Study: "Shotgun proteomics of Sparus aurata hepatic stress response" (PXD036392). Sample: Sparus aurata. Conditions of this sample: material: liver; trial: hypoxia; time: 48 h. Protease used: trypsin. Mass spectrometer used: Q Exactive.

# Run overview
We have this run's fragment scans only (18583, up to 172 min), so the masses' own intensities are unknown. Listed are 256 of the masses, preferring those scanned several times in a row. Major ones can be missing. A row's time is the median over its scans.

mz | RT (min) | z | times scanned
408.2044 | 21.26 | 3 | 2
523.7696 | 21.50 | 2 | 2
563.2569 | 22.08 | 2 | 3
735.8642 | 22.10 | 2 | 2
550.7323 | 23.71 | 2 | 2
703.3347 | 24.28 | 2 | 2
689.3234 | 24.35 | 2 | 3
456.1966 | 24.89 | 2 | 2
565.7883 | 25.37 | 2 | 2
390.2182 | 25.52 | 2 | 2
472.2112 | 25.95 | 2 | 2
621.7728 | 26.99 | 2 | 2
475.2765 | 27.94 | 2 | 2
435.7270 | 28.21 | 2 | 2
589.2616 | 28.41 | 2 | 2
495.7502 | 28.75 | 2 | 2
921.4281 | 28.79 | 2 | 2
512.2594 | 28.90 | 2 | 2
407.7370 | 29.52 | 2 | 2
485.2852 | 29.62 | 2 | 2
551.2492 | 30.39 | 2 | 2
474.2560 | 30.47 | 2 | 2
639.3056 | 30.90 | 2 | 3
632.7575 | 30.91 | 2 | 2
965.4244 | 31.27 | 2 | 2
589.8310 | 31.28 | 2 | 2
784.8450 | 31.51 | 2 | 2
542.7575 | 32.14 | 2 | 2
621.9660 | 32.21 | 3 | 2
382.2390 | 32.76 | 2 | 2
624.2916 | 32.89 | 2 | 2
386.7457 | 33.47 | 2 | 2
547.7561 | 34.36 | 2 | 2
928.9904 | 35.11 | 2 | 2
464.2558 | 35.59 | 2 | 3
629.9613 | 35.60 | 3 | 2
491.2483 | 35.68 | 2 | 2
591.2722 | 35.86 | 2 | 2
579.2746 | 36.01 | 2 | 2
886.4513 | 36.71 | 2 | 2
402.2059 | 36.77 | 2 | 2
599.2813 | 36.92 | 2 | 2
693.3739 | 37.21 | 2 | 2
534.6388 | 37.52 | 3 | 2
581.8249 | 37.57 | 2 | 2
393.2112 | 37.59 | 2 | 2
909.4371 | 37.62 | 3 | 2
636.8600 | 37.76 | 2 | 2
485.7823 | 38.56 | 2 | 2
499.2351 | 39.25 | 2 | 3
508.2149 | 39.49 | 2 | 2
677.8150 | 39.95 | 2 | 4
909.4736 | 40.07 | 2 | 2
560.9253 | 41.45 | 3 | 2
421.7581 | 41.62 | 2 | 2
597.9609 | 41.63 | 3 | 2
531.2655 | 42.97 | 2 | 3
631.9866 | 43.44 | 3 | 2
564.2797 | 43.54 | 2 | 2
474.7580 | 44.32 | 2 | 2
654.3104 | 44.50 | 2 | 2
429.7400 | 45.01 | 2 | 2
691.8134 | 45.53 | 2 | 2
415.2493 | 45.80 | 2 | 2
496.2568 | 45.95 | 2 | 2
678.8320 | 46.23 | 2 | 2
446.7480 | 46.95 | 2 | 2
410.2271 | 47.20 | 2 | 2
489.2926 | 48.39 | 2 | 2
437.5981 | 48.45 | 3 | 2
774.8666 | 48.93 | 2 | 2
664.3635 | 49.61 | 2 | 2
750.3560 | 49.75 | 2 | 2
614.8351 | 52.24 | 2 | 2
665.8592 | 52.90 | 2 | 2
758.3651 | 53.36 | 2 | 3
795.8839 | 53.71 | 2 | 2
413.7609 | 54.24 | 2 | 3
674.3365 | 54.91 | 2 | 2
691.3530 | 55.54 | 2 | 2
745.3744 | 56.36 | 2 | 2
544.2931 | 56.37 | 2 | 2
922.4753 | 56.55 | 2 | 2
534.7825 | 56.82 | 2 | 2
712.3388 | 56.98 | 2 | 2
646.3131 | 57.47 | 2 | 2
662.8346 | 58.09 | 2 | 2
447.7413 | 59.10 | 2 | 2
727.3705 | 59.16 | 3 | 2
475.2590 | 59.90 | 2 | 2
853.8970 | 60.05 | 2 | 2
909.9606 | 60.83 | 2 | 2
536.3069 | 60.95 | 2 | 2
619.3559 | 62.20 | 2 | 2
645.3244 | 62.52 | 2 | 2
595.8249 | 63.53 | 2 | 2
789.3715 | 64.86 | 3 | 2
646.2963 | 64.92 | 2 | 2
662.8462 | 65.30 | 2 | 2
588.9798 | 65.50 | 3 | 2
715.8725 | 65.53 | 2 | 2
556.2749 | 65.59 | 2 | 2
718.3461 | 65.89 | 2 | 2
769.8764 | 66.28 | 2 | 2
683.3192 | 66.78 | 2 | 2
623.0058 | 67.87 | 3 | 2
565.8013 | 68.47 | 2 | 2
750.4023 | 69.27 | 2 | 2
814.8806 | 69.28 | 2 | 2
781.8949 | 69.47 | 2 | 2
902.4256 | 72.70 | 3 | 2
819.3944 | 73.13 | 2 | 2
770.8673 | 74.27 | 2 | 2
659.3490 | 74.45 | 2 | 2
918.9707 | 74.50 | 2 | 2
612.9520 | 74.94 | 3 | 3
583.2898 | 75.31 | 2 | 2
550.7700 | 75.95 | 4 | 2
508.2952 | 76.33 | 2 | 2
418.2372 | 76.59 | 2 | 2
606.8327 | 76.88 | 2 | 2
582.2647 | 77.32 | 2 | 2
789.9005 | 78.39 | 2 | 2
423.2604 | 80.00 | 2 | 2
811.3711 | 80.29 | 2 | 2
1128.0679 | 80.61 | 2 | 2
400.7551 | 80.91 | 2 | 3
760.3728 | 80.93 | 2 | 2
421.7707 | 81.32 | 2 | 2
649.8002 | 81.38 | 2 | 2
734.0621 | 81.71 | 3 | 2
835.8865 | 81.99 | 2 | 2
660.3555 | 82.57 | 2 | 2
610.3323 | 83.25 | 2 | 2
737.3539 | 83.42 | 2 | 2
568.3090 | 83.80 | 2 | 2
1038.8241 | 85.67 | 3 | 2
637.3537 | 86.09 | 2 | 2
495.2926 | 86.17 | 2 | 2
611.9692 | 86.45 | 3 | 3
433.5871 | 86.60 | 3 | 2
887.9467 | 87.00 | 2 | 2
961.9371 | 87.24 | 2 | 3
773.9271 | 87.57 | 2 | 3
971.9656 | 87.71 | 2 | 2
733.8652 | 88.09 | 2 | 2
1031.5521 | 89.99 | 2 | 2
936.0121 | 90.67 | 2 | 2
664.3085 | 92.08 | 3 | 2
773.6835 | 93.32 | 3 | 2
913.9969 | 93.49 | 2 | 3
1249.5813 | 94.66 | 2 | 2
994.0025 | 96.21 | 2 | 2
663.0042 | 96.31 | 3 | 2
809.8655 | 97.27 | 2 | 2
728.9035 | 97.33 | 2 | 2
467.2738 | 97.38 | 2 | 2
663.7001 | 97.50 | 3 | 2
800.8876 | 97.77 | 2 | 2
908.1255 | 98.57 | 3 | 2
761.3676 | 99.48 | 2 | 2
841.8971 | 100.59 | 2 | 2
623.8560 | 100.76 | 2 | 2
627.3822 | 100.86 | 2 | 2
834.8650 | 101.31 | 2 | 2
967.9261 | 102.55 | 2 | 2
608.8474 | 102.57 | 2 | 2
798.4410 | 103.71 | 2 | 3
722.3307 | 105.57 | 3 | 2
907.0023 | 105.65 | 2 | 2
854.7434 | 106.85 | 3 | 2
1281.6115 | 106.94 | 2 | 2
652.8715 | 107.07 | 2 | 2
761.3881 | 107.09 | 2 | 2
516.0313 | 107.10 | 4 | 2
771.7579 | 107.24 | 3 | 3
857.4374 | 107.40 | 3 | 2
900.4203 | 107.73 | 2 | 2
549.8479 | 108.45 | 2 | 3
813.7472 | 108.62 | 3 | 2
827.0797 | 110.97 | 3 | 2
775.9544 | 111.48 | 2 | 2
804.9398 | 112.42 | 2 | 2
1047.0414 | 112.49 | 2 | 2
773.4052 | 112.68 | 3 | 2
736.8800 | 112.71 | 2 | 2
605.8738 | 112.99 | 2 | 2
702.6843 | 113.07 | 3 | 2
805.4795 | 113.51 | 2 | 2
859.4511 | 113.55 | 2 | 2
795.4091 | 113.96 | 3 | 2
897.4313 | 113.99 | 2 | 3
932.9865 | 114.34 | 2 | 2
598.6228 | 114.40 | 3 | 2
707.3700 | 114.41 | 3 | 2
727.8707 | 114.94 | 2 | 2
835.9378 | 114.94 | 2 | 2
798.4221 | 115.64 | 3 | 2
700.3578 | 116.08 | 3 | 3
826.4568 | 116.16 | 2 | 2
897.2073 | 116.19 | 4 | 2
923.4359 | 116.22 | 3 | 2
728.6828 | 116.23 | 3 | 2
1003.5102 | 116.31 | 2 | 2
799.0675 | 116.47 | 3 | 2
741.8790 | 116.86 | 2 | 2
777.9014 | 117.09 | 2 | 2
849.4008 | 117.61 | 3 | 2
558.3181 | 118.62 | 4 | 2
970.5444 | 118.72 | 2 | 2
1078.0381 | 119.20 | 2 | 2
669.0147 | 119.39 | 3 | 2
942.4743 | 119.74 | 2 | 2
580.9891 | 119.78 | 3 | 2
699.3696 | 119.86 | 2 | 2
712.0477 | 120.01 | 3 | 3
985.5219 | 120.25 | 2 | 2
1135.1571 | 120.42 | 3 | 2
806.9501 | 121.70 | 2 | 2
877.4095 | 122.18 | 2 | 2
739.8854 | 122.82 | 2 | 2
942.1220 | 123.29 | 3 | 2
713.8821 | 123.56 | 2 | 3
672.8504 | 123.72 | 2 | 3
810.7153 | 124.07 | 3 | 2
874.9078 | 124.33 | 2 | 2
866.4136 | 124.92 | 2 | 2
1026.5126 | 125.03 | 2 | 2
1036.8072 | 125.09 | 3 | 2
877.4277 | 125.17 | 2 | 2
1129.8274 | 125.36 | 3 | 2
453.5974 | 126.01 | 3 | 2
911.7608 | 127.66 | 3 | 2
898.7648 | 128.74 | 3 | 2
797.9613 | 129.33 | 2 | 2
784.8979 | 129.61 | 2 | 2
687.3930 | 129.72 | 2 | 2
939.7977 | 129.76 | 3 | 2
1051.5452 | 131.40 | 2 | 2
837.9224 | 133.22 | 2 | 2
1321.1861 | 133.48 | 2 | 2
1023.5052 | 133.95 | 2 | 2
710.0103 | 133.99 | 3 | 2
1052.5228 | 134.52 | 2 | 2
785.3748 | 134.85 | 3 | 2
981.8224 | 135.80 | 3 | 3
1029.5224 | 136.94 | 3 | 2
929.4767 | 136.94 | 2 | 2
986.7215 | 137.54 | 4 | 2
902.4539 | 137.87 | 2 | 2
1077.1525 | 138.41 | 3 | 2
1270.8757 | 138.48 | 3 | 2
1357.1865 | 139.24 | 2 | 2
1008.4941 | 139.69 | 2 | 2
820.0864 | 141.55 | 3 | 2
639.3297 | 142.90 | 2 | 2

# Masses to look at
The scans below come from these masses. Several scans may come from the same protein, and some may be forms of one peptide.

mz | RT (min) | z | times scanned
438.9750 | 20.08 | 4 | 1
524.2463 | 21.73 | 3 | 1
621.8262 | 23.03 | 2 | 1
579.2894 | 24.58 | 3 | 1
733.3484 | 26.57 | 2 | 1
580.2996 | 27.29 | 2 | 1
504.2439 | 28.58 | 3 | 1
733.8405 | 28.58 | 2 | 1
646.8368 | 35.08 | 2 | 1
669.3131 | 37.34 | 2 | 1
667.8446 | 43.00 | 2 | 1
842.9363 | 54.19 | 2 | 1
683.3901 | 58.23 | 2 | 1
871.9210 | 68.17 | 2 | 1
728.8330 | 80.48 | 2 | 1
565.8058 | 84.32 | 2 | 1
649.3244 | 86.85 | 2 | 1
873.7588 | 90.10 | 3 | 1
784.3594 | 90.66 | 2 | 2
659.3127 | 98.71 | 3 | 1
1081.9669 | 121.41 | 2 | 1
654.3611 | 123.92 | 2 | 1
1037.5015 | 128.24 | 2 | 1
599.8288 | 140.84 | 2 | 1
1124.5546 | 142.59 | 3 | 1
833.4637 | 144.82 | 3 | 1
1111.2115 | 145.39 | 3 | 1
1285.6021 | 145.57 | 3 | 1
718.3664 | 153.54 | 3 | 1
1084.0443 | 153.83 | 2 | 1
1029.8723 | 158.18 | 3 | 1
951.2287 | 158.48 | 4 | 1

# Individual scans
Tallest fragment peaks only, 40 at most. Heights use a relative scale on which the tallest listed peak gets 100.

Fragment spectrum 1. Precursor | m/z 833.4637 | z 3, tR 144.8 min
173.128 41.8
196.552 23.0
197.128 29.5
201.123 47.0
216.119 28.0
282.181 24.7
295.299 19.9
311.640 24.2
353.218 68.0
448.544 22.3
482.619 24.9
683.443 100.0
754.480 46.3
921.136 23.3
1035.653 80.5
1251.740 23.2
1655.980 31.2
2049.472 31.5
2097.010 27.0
Proposed peptide: SLIDSQYDLVLTDPAIAPGVVLAK (prob. 0.60); else other (prob. 0.40)
Protein: UDP glucuronosyltransferase 5 family, polypeptide D1 (LOC115593622, A0A671WMS2), if the peptide is right
Peak labels:
* 683.443 = y7
* 1035.653 = y11
* 353.218 = internal-PAIA
* 201.123 = b2
* 754.480 = y8
* 173.128 = a2
* 282.181 = internal-PAI

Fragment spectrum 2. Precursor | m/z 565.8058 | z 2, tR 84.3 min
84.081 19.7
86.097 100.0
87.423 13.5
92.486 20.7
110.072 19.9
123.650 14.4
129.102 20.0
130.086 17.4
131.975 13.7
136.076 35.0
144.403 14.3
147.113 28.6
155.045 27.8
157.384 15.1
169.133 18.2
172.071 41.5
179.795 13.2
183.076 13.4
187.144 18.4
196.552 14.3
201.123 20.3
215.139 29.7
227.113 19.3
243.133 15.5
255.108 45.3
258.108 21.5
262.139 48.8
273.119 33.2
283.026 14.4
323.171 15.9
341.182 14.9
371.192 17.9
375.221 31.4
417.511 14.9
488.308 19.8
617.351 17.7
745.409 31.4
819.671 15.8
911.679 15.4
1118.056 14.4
Proposed peptide: GNTLQEILDK (prob. 0.99)
Protein: Vigilin (HDLBP, A0A671VJ82)
Peak labels:
* 86.097 = immonium L/I
* 262.139 = y2
* 255.108 = b3-H2O
* 172.071 = b2
* 273.119 = b3
* 375.221 = y3
* 745.409 = y6
* 215.139 = internal-TL
* 147.113 = y1
* 155.045 = b2-NH3
* 258.108 = internal-QE
* 129.102 = y1-H2O
* 488.308 = y4
* 84.081 = immonium K-NH3
* 187.144 = internal-TL-CO
* 371.192 = internal-LQE
* 617.351 = y5
* 130.086 = y1-NH3
* 243.133 = internal-EI

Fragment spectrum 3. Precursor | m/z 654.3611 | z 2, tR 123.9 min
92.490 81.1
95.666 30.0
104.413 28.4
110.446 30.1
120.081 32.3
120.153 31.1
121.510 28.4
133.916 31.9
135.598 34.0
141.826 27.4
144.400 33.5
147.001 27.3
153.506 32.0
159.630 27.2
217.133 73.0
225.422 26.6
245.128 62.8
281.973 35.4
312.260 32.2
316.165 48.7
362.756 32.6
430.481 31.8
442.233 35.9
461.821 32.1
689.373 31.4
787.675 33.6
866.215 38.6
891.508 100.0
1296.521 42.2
Proposed peptide: PFATPLVYFPR (prob. 0.55); else other (prob. 0.45)
Protein: Carboxylic ester hydrolase (CEL, A0A671TMY6), if the peptide is right
Peak labels:
* 891.508 = y7
* 217.133 = a2
* 245.128 = b2
* 316.165 = b3
* 120.081 = immonium F

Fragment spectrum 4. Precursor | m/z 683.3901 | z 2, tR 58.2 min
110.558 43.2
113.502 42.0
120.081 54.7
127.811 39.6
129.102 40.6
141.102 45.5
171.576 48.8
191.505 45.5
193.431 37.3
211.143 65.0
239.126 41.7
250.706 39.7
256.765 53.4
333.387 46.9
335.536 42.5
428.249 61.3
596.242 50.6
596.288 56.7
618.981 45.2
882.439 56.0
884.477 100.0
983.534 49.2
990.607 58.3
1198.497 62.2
Proposed peptide: APITVTLNQPSPK (prob. 0.90)
Protein: Ig-like domain-containing protein (A0A671WUA0)
Peak labels:
* 884.477 = y8
* 428.249 = y4
* 983.534 = y9
* 141.102 = a2
* 129.102 = y1-H2O

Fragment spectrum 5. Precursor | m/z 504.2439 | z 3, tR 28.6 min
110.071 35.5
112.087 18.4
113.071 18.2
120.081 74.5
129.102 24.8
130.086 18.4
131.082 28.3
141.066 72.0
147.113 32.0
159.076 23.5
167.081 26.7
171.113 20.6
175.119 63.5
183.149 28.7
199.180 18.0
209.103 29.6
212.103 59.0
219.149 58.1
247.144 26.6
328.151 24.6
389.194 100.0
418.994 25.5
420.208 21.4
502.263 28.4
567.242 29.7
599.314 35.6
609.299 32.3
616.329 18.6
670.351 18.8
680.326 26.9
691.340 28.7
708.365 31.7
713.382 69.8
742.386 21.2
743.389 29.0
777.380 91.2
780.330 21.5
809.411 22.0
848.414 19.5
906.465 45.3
Proposed peptide: VC[+57.0215]HAHPTVSEAFR (prob. 0.90)
Protein: Dihydrolipoyl dehydrogenase (DLD, A0A671UEK6)
Peak labels:
* 120.081 = immonium F
* 175.119 = y1
* 906.465 = y8
* 110.071 = immonium H
* 609.299 = y5
* 708.365 = y6
* 691.340 = y6-NH3
* 809.411 = y7
* 112.087 = immonium R-NH3

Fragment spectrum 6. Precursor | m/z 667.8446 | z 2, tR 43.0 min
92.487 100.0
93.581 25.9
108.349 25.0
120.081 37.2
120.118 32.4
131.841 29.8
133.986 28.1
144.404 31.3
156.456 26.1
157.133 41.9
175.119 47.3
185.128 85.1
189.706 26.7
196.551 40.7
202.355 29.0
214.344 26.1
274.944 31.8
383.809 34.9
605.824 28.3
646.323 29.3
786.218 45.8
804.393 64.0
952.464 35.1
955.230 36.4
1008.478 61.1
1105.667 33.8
Proposed peptide: ALAAGFGTNANATR (prob. 0.90)
Protein: calpain-2 (LOC115583005, A0A671UTC0)
Peak labels:
* 185.128 = b2
* 804.393 = y8
* 1008.478 = y10
* 175.119 = y1
* 157.133 = a2
* 120.081 = immonium F
* 646.323 = y6

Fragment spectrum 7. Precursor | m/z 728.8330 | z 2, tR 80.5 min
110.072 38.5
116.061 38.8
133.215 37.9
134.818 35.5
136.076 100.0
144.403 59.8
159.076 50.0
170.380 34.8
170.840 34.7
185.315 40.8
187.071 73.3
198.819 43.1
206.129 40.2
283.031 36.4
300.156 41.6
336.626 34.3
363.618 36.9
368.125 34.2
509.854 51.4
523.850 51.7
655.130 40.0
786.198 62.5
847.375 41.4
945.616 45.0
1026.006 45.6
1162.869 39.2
Proposed peptide: GEIYFDDLNQDK (prob. 0.90)
Protein: Retinol dehydrogenase 12-like (LOC115587217, A0A671XJT4)
Peak labels:
* 136.076 = immonium Y
* 187.071 = b2
* 159.076 = a2
* 300.156 = b3
* 847.375 = y7

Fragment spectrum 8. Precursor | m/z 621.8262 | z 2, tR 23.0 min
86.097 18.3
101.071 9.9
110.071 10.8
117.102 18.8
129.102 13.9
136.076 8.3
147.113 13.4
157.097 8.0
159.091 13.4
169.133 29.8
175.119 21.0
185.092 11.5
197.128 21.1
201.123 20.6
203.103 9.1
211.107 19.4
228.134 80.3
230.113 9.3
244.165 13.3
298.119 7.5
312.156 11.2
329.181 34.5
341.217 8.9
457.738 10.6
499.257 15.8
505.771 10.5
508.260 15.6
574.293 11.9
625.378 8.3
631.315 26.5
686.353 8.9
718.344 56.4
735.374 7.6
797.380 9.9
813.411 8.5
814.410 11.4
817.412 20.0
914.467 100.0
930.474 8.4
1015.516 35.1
Proposed peptide: VQTPVSGPQSSR (prob. 0.99)
Protein: Tripartite motif-containing protein 16-like (LOC115581352, A0A671U8V9)
Peak labels:
* 914.467 = y9
* 228.134 = b2
* 718.344 = y7
* 1015.516 = y10
* 329.181 = b3
* 169.133 = internal-PV-CO
* 631.315 = y6
* 197.128 = internal-PV
* 175.119 = y1
* 817.412 = y8
* 211.107 = b2-NH3
* 499.257 = y10-H2O++
* 508.260 = y10++
* 574.293 = y5
* 312.156 = b3-NH3
* 457.738 = y9++
* 101.071 = immonium Q
* 230.113 = internal-QT

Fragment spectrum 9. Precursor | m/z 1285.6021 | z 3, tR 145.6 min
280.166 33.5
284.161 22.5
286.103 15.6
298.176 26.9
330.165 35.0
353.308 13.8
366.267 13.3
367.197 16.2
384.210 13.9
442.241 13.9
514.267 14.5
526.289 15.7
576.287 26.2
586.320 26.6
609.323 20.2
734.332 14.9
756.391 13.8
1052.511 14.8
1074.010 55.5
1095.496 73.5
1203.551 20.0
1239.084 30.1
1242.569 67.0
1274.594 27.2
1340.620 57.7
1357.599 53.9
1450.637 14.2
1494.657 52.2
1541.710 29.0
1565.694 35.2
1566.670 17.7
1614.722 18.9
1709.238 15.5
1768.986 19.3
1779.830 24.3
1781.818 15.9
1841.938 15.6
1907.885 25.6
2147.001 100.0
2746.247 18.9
Proposed peptide: LESPVTFSDSIMAAC[+57.0215]VPAAGATLAHDFPC[+57.0215]YVTGWGR (prob. 0.90)
Protein: Elastase 2 like (LOC115584357, A0A671X6W7)
Peak labels:
* 2147.001 = y20
* 1095.496 = y9
* 1242.569 = y10
* 1074.010 = y20++
* 1357.599 = y11
* 1494.657 = y12
* 1565.694 = y13
* 330.165 = b3
* 280.166 = internal-PVT-H2O
* 1239.084 = y23++
* 1274.594 = y24++
* 298.176 = internal-PVT
* 576.287 = y5
* 1907.885 = y17
* 1779.830 = y15
* 284.161 = internal-SPV
* 609.323 = b6-H2O
* 1203.551 = y22++
* 1614.722 = y30++
* 526.289 = b5
* 756.391 = b7-H2O

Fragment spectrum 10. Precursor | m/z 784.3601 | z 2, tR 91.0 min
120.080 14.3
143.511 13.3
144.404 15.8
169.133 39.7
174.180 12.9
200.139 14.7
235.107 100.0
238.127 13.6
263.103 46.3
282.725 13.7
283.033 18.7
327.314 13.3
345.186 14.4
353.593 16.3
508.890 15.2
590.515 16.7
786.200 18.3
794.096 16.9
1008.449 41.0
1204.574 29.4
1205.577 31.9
Proposed peptide: unassigned

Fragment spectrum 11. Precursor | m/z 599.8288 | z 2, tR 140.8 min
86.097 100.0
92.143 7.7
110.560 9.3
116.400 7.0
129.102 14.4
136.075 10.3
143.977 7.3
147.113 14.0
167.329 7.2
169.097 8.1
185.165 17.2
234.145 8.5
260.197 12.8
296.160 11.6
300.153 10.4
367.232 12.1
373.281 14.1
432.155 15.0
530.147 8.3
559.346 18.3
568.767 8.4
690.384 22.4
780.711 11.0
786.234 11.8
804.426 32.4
Proposed peptide: [-17.0265]-QALVNMGEILK (prob. 0.99)
Protein: 2-iminobutanoate/2-iminopropanoate deaminase (RIDA, A0A671VBT4)
Peak labels:
* 86.097 = immonium L/I
* 804.426 = y7
* 690.384 = y6
* 559.346 = y5
* 432.155 = internal-NMGE
* 129.102 = y1-H2O
* 373.281 = y3
* 147.113 = y1
* 260.197 = y2
* 296.160 = b3

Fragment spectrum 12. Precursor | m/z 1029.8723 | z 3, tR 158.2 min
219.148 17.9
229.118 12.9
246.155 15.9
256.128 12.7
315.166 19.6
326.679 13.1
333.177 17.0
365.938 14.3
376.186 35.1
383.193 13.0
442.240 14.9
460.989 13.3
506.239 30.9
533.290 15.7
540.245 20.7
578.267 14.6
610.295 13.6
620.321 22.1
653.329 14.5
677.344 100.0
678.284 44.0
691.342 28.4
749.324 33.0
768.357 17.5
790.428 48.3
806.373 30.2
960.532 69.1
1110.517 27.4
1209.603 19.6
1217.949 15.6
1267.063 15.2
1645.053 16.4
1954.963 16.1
Proposed peptide: VFEMALDPDPVMIGVALDTLGLLGSTVEGK (prob. 0.90)
Protein: 26S proteasome non-ATPase regulatory subunit 5 (PSMD5, A0A671W8D0)
Peak labels:
* 677.344 = y7
* 960.532 = y10
* 790.428 = y8
* 376.186 = b3
* 806.373 = b7
* 691.342 = b6
* 620.321 = y6
* 540.245 = internal-PDPVM
* 315.166 = y3-H2O
* 219.148 = a2
* 333.177 = y3
* 533.290 = y5
* 578.267 = b5
* 653.329 = internal-PDPVMI
* 229.118 = internal-LD

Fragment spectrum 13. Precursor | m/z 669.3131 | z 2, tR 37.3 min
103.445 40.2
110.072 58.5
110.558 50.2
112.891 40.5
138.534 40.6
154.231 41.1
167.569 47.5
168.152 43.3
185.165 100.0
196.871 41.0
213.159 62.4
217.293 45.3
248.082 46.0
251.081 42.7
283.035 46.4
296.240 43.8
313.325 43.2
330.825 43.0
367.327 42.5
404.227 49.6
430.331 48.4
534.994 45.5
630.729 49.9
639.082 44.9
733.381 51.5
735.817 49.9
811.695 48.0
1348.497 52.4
Proposed peptide: LVGEMM[+15.9949]QETGAR (prob. 0.35); else LVGEM[+15.9949]MQETGAR (prob. 0.20); else other (prob. 0.45)
The doubt is over which residue is modified.
Protein: Vigilin (HDLBP, A0A671VJ82), if the peptide is right
Peak labels (first sequence):
* 185.165 = a2
* 213.159 = b2
* 404.227 = y4

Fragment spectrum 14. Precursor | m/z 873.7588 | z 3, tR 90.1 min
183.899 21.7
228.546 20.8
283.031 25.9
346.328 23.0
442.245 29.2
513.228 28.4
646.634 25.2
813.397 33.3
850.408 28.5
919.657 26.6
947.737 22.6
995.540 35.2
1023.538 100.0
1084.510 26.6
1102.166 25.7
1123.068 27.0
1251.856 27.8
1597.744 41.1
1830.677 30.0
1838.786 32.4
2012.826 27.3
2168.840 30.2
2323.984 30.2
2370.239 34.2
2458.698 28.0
Proposed peptide: NNRPTMVPIPDSNVSFGQATQMSK (prob. 0.60); else other (prob. 0.40)
Protein: Metalloendopeptidase (LOC115580127, A0A671UHR6), if the peptide is right
Peak labels:
* 1023.538 = b9
* 995.540 = a9
* 813.397 = b7
* 850.408 = y8
* 513.228 = internal-PDSNV
* 1084.510 = y10

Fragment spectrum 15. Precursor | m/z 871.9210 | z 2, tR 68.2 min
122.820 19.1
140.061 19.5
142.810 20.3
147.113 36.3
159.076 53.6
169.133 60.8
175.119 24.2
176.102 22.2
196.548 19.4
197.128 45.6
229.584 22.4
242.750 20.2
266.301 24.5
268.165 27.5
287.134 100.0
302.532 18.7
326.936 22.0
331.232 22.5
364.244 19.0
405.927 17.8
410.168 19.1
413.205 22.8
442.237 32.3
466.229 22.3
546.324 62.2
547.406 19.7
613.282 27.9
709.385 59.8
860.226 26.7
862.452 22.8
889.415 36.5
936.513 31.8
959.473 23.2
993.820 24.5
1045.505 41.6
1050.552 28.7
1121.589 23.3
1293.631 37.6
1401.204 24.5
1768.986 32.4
Proposed peptide: TGQYGDANNLYSQAIK (prob. 0.99)
Protein: Translocase of outer mitochondrial membrane 34 (tomm34, A0A671URR4)
Peak labels:
* 287.134 = b3
* 546.324 = y5
* 709.385 = y6
* 159.076 = b2
* 1293.631 = y12
* 147.113 = y1
* 936.513 = y8
* 1050.552 = y9
* 1121.589 = y10
* 331.232 = y3

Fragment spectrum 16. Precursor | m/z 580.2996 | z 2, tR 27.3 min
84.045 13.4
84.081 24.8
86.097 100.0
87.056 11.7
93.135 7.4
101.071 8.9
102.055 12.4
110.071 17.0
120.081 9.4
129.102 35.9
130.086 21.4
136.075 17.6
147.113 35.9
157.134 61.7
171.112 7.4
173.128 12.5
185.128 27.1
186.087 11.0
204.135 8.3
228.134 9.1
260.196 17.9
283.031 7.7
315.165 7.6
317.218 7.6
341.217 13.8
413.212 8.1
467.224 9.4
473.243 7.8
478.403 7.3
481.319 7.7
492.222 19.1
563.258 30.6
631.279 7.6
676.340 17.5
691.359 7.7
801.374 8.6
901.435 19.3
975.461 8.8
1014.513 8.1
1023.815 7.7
Proposed peptide: ALANNLAC[+57.0215]QGK (prob. 0.99)
Protein: Fructose-bisphosphate aldolase (ALDOA, A0A671YH82)
Peak labels:
* 86.097 = immonium L/I
* 157.134 = a2
* 129.102 = y1-H2O
* 147.113 = y1
* 563.258 = y5
* 185.128 = b2
* 84.081 = immonium K-NH3
* 130.086 = y1-NH3
* 492.222 = y4
* 676.340 = y6
* 84.045 = immonium Q-NH3
* 87.056 = immonium N
* 186.087 = internal-AN
* 467.224 = b5-NH3
* 228.134 = internal-NL
* 101.071 = immonium Q
* 975.461 = y9
* 204.135 = y2
* 413.212 = internal-LANN
* 315.165 = y3-NH3

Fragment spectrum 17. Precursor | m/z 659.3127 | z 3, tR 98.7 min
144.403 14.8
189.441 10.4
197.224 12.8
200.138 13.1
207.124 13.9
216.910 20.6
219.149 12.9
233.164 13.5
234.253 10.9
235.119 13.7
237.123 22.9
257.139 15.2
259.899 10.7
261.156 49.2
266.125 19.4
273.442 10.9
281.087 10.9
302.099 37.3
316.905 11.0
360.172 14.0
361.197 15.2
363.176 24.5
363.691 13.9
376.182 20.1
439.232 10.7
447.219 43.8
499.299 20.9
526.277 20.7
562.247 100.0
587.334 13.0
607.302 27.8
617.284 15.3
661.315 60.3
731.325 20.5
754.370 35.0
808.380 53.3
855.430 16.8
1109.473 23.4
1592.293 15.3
Proposed peptide: not identified

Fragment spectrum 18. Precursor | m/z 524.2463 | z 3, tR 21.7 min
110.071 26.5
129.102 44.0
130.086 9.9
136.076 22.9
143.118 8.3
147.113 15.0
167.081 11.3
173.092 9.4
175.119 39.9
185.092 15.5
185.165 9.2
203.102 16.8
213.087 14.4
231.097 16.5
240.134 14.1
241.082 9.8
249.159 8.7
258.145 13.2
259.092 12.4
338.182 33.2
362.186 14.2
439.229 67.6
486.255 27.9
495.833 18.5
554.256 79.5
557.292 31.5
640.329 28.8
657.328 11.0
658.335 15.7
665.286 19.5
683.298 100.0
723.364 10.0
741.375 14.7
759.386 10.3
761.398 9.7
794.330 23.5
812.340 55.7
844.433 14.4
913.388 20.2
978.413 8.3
Proposed peptide: KEEVATTEEDTYR (prob. 0.99)
Protein: Metalloendopeptidase (LOC115580127, A0A671UHR6)
Peak labels:
* 683.298 = y5
* 554.256 = y4
* 439.229 = y3
* 812.340 = y6
* 175.119 = y1
* 338.182 = y2
* 557.292 = b5
* 640.329 = b6-H2O
* 486.255 = b4
* 794.330 = y6-H2O
* 136.076 = immonium Y
* 913.388 = y7
* 665.286 = y5-H2O
* 203.102 = internal-TT
* 231.097 = internal-TE
* 658.335 = b6
* 185.092 = b3-H2O++
* 741.375 = b7-H2O
* 213.087 = internal-TE-H2O
* 240.134 = b2-H2O
* 258.145 = b2
* 259.092 = internal-EE
* 759.386 = b7
* 241.082 = internal-EE-H2O
* 173.092 = internal-AT

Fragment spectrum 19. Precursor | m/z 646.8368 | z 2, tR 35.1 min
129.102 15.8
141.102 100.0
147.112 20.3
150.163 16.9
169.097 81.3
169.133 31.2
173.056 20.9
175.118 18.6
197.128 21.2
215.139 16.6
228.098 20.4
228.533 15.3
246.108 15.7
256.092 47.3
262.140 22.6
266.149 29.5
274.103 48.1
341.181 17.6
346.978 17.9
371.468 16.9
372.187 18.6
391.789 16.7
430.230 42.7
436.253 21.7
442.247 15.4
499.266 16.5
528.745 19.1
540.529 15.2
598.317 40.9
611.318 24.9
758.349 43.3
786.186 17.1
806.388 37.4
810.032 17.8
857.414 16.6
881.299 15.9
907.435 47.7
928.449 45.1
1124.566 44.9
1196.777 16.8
Proposed peptide: APPVAVC[+57.0215]PAPADK (prob. 0.99)
Protein: Calpastatin (cast, A0A671UB59)
Peak labels:
* 141.102 = a2
* 169.097 = b2
* 928.449 = y9
* 1124.566 = y11
* 758.349 = y7
* 430.230 = y4
* 598.317 = y6
* 169.133 = internal-PV-CO
* 266.149 = b3
* 611.318 = y12++
* 262.140 = y2
* 436.253 = b5
* 197.128 = internal-PV
* 147.112 = y1
* 857.414 = y8
* 129.102 = y1-H2O

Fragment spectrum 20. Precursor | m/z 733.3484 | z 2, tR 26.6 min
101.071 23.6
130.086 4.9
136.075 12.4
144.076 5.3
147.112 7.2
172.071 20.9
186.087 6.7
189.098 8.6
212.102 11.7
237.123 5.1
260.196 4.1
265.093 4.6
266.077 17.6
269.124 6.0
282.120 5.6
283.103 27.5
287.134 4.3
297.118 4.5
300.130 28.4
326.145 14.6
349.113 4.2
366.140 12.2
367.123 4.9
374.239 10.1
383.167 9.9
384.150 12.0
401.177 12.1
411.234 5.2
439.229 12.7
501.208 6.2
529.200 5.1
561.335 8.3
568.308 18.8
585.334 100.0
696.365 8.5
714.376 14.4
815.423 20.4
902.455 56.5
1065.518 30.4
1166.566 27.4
Proposed peptide: NGQTYSTEPNNLK (prob. 0.99)
Protein: Large ribosomal subunit protein eL28 (RPL28, A0A671XNM6)
Peak labels:
* 585.334 = y5
* 902.455 = y8
* 1065.518 = y9
* 300.130 = b3
* 283.103 = b3-NH3
* 1166.566 = y10
* 101.071 = immonium Q
* 172.071 = b2
* 815.423 = y7
* 568.308 = y5-NH3
* 326.145 = internal-PNN
* 714.376 = y6
* 439.229 = internal-PNNL
* 136.075 = immonium Y
* 401.177 = b4
* 384.150 = b4-NH3
* 212.102 = internal-PN
* 374.239 = y3
* 383.167 = b4-H2O
* 696.365 = y6-H2O
* 147.112 = y1
* 186.087 = internal-GQ
* 269.124 = internal-GQT-H2O
* 282.120 = b3-H2O
* 144.076 = a2
* 130.086 = y1-NH3
* 287.134 = internal-GQT
* 260.196 = y2

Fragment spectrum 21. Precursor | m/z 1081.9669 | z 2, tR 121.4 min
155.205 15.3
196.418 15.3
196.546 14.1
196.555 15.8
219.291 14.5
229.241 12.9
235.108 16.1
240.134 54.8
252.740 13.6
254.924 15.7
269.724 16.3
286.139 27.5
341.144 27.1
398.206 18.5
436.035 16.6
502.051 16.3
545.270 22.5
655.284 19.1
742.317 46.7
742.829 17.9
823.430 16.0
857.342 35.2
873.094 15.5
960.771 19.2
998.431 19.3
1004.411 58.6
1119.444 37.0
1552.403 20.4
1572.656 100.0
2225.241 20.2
Proposed peptide: GTVADFPDQLDFDSSNC[+57.0215]FK (prob. 0.90)
Protein: Arsenite methyltransferase (zgc:153372, A0A671XKW9)
Peak labels:
* 1572.656 = y13
* 1004.411 = y8
* 240.134 = b3-H2O
* 742.317 = y6
* 1119.444 = y9
* 857.342 = y7
* 286.139 = internal-VAD
* 341.144 = internal-PDQ
* 655.284 = y5

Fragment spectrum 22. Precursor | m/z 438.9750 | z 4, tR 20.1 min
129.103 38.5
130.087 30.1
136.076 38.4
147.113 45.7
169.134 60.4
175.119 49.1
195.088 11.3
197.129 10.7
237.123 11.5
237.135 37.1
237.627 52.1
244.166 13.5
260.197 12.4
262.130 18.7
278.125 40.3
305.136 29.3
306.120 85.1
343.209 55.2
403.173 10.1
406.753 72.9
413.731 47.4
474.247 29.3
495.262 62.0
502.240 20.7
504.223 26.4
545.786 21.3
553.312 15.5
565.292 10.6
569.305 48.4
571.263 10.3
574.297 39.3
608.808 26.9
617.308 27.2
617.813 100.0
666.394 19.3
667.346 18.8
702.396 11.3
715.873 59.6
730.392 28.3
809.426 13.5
Proposed peptide: QGHPVSGTYTRPEPAR (prob. 0.99)
Protein: Sulfurtransferase (LOC115576048, A0A671WIK7)
Peak labels:
* 617.813 = y11++
* 306.120 = b3-NH3
* 495.262 = y8++
* 169.134 = internal-PV-CO
* 715.873 = y13++
* 343.209 = y3
* 175.119 = y1
* 569.305 = y5
* 413.731 = y7++
* 574.297 = y10++
* 136.076 = immonium Y
* 305.136 = b3-H2O
* 608.808 = y11-H2O++
* 545.786 = y9++
* 502.240 = b5-NH3
* 667.346 = y12++
* 809.426 = y7-NH3
* 195.088 = internal-GH
* 197.129 = internal-PV
* 565.292 = y10-H2O++
* 403.173 = b4-NH3

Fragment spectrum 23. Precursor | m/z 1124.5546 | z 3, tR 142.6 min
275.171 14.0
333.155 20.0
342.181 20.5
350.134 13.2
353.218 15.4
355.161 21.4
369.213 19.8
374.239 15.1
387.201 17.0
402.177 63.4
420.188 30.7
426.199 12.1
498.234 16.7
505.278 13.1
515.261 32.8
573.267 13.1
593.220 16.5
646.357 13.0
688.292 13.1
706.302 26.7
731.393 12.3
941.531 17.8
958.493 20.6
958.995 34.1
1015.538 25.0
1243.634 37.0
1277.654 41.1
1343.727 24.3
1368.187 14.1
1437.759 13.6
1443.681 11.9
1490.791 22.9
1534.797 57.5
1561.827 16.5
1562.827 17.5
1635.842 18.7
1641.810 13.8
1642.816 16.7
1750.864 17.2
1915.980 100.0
Proposed peptide: no peptide assigned

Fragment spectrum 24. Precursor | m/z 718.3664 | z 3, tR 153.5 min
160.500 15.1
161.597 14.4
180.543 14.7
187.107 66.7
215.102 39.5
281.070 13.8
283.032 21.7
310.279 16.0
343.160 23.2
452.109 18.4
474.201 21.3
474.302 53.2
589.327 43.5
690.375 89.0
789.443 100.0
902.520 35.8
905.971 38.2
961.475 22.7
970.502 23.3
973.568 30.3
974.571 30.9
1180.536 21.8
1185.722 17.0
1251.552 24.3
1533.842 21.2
Proposed peptide: DVQMVQSQIEAIVTDLVSR with a sodium ion in place of a proton (+21.982 Da); the site is not settled (prob. 0.90)
Protein: Vigilin (HDLBP, A0A671VJ82)
Peak labels:
* 789.443 = y7
* 690.375 = y6
* 187.107 = a2
* 474.302 = y4
* 589.327 = y5
* 215.102 = b2
* 905.971 = y16++
* 902.520 = y8
* 974.571 = y9 iso1
* 973.568 = y9
* 1251.552 = b11
* 343.160 = b3
* 961.475 = y17-NH3++
* 1180.536 = b10
* 474.201 = b4

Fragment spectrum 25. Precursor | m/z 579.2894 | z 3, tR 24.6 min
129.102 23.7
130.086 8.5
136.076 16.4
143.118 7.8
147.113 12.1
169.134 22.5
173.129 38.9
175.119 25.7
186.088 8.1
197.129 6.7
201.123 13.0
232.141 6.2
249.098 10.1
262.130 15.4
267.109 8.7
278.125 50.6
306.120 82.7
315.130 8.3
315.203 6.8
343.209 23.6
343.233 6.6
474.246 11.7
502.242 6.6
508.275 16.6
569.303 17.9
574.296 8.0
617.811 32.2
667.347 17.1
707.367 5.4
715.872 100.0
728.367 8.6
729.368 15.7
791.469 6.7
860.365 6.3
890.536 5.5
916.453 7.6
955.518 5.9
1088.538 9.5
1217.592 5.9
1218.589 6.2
Compared with scan 22, the neutral mass is about 17.02 Da lighter. Recurring here: that scan's y1, y3, y5, y10++, y11++, y12++ and y13++.
Proposed peptide: [-17.0265]-QGHPVSGTYTRPEPAR (prob. 0.90)
Protein: Sulfurtransferase (LOC115576048, A0A671WIK7)
Peak labels:
* 715.872 = y13++
* 306.120 = b3
* 278.125 = a3
* 617.811 = y11++
* 175.119 = y1
* 343.209 = y3
* 169.134 = internal-PV-CO
* 569.303 = y5
* 667.347 = y12++
* 136.076 = immonium Y
* 474.246 = a5
* 574.296 = y10++
* 197.129 = internal-PV
* 502.242 = b5
* 1218.589 = y11-NH3 iso1
* 1217.592 = y11-NH3

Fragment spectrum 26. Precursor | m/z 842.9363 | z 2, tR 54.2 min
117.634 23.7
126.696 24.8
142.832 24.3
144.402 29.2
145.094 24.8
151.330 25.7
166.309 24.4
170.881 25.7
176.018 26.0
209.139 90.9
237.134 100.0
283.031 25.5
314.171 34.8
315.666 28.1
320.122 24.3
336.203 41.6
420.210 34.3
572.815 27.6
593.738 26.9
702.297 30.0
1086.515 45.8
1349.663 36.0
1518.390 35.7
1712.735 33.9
Proposed peptide: HVVGFLGGSPSQVSEGK (prob. 0.60); else other (prob. 0.40)
Protein: Scinderin like b (scinlb, A0A671XSL8), if the peptide is right
Peak labels:
* 237.134 = b2
* 209.139 = a2
* 336.203 = b3
* 1349.663 = y14
* 420.210 = y4

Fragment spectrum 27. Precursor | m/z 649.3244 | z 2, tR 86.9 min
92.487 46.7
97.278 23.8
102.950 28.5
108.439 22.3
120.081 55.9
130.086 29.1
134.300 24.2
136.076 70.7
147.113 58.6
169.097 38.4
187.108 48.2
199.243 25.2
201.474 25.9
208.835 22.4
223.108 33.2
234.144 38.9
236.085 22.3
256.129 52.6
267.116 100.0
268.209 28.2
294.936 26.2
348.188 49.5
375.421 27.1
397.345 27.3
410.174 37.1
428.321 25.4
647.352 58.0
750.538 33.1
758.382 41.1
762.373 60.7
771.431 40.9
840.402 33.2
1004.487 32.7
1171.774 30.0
Proposed peptide: VSSYVDWINSK (prob. 0.99)
Protein: Elastase 2 like (LOC115584357, A0A671X6W7)
Peak labels:
* 136.076 = immonium Y
* 762.373 = y6
* 147.113 = y1
* 647.352 = y5
* 256.129 = b3-H2O
* 348.188 = y3
* 187.108 = b2
* 234.144 = y2
* 169.097 = b2-H2O
* 130.086 = y1-NH3

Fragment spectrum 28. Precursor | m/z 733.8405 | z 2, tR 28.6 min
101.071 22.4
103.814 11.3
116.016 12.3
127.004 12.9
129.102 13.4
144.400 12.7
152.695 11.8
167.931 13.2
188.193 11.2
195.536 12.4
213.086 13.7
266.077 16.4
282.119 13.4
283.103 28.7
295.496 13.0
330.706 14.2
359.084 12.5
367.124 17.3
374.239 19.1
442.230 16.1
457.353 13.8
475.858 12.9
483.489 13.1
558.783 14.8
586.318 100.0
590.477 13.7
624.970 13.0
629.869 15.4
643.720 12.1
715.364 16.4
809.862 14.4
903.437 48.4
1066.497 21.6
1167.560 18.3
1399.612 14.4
Relative to scan 20, the neutral mass is about 0.98 Da heavier. Shared peaks include that scan's y3. Moved by the same mass: scan 20's y5 to 586.318, y6 to 715.364, y8 to 903.437, y9 to 1066.497, y10 to 1167.560.
Proposed peptide: NGQTYSTEPN[+0.9840]NLK (prob. 0.95)
Protein: Large ribosomal subunit protein eL28 (RPL28, A0A671XNM6)
Peak labels:
* 586.318 = y5
* 903.437 = y8
* 283.103 = b3-NH3
* 101.071 = immonium Q
* 1066.497 = y9
* 374.239 = y3
* 1167.560 = y10
* 715.364 = y6
* 213.086 = internal-PN[+0.9840]
* 129.102 = y1-H2O
* 282.119 = b3-H2O

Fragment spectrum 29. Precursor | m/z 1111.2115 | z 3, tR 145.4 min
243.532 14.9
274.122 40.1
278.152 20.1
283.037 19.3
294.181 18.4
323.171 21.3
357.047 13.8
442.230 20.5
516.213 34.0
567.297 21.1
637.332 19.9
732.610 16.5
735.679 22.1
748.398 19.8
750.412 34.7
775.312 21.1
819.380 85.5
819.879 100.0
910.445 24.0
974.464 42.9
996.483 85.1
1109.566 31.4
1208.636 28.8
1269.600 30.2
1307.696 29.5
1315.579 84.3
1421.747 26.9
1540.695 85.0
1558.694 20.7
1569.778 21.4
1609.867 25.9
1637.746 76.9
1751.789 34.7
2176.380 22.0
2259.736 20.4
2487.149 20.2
Proposed peptide: LC[+57.0215]PPVSGQALMDLVVNPPQPDEPSYTTFMK (prob. 0.90)
Protein: alanine transaminase (B6A7X7)
Peak labels:
* 819.879 = y14++ iso1
* 819.380 = y14++
* 1540.695 = y13
* 1315.579 = y11
* 1637.746 = y14
* 974.464 = y8
* 274.122 = b2
* 1751.789 = y15
* 1269.600 = b12
* 910.445 = b9
* 323.171 = internal-PPQ
* 567.297 = b5
* 278.152 = y2
* 294.181 = internal-PPV

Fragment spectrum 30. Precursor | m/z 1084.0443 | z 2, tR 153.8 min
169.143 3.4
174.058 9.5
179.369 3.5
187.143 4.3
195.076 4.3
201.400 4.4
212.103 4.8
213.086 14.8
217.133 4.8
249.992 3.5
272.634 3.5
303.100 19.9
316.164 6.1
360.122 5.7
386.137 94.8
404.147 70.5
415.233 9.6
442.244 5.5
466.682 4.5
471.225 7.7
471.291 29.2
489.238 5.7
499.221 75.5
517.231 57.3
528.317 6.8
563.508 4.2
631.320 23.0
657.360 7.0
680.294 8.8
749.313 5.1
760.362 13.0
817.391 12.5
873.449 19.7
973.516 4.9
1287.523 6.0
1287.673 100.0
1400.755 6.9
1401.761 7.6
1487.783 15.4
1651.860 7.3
Proposed peptide: [+42.0106]-METLYSIPFAVLEC[+57.0215]PNIK (prob. 0.99)
Protein: Oligosaccharyltransferase complex subunit (OSTC, A0A671YWW5)
Peak labels:
* 1287.673 = y11
* 386.137 = b3-H2O
* 499.221 = b4-H2O
* 404.147 = b3
* 517.231 = b4
* 471.291 = y4
* 631.320 = y5
* 303.100 = b2
* 873.449 = y7
* 1487.783 = y13
* 760.362 = y6
* 415.233 = internal-PFAV
* 174.058 = b1
* 680.294 = b5
* 1401.761 = y12 iso1
* 657.360 = internal-PFAVLE
* 1400.755 = y12
* 528.317 = internal-PFAVL
* 316.164 = internal-PFA
* 489.238 = a4
* 749.313 = b6-H2O
* 212.103 = internal-PN

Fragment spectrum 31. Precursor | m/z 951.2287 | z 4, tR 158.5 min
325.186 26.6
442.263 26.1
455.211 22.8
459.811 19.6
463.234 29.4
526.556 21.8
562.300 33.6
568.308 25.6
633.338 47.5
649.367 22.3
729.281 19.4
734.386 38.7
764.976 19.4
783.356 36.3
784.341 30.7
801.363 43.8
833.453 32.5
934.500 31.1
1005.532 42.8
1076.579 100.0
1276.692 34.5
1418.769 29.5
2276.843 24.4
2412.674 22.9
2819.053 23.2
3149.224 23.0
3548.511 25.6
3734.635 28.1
Proposed peptide: EEEVTNVESEPEVEVAATVAATVAATVAATVTAVNMAK (prob. 0.90)
Protein: Eukaryotic translation initiation factor 4 gamma, 1a (EIF4G1, A0A671UT41)
Peak labels:
* 1076.579 = y11
* 633.338 = y6
* 801.363 = b7
* 1005.532 = y10
* 734.386 = y7
* 783.356 = b7-H2O
* 1276.692 = y13
* 562.300 = y5
* 833.453 = y8
* 934.500 = y9
* 784.341 = b7-NH3
* 1418.769 = y15
* 463.234 = y4
* 455.211 = internal-EPEV

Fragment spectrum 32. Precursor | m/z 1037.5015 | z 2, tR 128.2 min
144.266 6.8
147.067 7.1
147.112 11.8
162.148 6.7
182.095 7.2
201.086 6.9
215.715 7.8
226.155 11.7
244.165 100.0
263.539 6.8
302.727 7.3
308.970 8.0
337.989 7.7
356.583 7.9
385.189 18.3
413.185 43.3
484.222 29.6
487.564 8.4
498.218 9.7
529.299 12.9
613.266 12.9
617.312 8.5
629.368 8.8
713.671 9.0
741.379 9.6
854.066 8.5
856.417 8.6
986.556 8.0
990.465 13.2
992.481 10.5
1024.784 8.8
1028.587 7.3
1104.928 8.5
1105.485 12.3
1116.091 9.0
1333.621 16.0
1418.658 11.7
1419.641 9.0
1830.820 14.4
Proposed peptide: C[+39.9949]VGIAEIDGAIHNPDGIDPK (prob. 0.35); else other (prob. 0.65)
Protein: glutamate dehydrogenase [NAD(P)(+)] (GLUD2, A0A671YX47), if the peptide is right
Peak labels:
* 244.165 = y2
* 413.185 = b4
* 484.222 = b5
* 385.189 = a4
* 1333.621 = b13
* 1830.820 = b18
* 613.266 = b6
* 529.299 = y5
* 147.112 = y1
* 226.155 = y2-H2O
* 992.481 = y9
* 498.218 = internal-PDGID
* 741.379 = y7
* 617.312 = y12++
* 201.086 = internal-AE

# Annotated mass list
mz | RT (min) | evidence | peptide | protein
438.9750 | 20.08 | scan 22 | QGHPVSGTYTRPEPAR | Sulfurtransferase (A0A671WIK7)
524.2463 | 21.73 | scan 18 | KEEVATTEEDTYR | Metalloendopeptidase (A0A671UHR6)
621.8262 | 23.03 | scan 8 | VQTPVSGPQSSR | Tripartite motif-containing protein 16-like (A0A671U8V9)
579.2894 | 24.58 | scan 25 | [-17.0265]-QGHPVSGTYTRPEPAR | Sulfurtransferase (A0A671WIK7)
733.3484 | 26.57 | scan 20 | NGQTYSTEPNNLK | RPL28
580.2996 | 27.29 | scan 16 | ALANNLAC[+57.0215]QGK | ALDOA
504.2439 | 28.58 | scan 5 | VC[+57.0215]HAHPTVSEAFR | DLD
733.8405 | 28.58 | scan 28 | NGQTYSTEPN[+0.9840]NLK | RPL28
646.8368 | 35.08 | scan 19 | APPVAVC[+57.0215]PAPADK | cast
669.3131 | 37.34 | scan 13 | LVGEMM[+15.9949]QETGAR (only a guess) | HDLBP, if the peptide is right
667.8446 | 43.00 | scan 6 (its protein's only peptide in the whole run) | ALAAGFGTNANATR | calpain-2 (A0A671UTC0) (rests on one peptide)
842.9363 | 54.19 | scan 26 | HVVGFLGGSPSQVSEGK (uncertain) | scinlb, if the peptide is right
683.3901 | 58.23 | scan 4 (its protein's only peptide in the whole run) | APITVTLNQPSPK | Ig-like domain-containing protein (A0A671WUA0) (rests on one peptide)
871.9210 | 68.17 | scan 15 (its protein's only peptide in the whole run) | TGQYGDANNLYSQAIK | tomm34 (rests on one peptide)
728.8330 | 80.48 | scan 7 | GEIYFDDLNQDK | Retinol dehydrogenase 12-like (A0A671XJT4)
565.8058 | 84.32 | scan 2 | GNTLQEILDK | HDLBP
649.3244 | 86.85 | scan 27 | VSSYVDWINSK | Elastase 2 like (A0A671X6W7)
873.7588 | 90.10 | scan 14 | NNRPTMVPIPDSNVSFGQATQMSK (uncertain) | Metalloendopeptidase (A0A671UHR6), if the peptide is right
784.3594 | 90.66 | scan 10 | no label | -
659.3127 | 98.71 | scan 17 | no label | -
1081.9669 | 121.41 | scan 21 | GTVADFPDQLDFDSSNC[+57.0215]FK | Arsenite methyltransferase (A0A671XKW9)
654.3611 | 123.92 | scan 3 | PFATPLVYFPR (uncertain) | CEL, if the peptide is right
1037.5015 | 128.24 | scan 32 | C[+39.9949]VGIAEIDGAIHNPDGIDPK (only a guess) | GLUD2, if the peptide is right
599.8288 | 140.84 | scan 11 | [-17.0265]-QALVNMGEILK | RIDA
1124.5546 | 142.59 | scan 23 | no label | -
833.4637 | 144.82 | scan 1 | SLIDSQYDLVLTDPAIAPGVVLAK (uncertain) | UDP glucuronosyltransferase 5 family, polypeptide D1 (A0A671WMS2), if the peptide is right
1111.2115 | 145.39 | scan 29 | LC[+57.0215]PPVSGQALMDLVVNPPQPDEPSYTTFMK | alanine transaminase (B6A7X7)
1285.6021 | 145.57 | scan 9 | LESPVTFSDSIMAAC[+57.0215]VPAAGATLAHDFPC[+57.0215]YVTGWGR | Elastase 2 like (A0A671X6W7)
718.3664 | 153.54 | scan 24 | DVQMVQSQIEAIVTDLVSR with a sodium ion in place of a proton (+21.982 Da); the site is not settled | HDLBP
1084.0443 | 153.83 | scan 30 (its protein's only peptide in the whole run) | [+42.0106]-METLYSIPFAVLEC[+57.0215]PNIK | OSTC (rests on one peptide)
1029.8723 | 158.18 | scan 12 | VFEMALDPDPVMIGVALDTLGLLGSTVEGK | PSMD5
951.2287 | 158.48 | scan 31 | EEEVTNVESEPEVEVAATVAATVAATVAATVTAVNMAK | EIF4G1

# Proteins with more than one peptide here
- Scans 2 and 24: 2 peptides of Vigilin (HDLBP, A0A671VJ82). These scans cover residues 319-328 and 420-438 of its 1274 residues. Scan 13 may belong here too.
- Scans 9 and 27: 2 peptides of Elastase 2 like (LOC115584357, A0A671X6W7). These scans cover residues 126-161 and 254-264 of its 268 residues.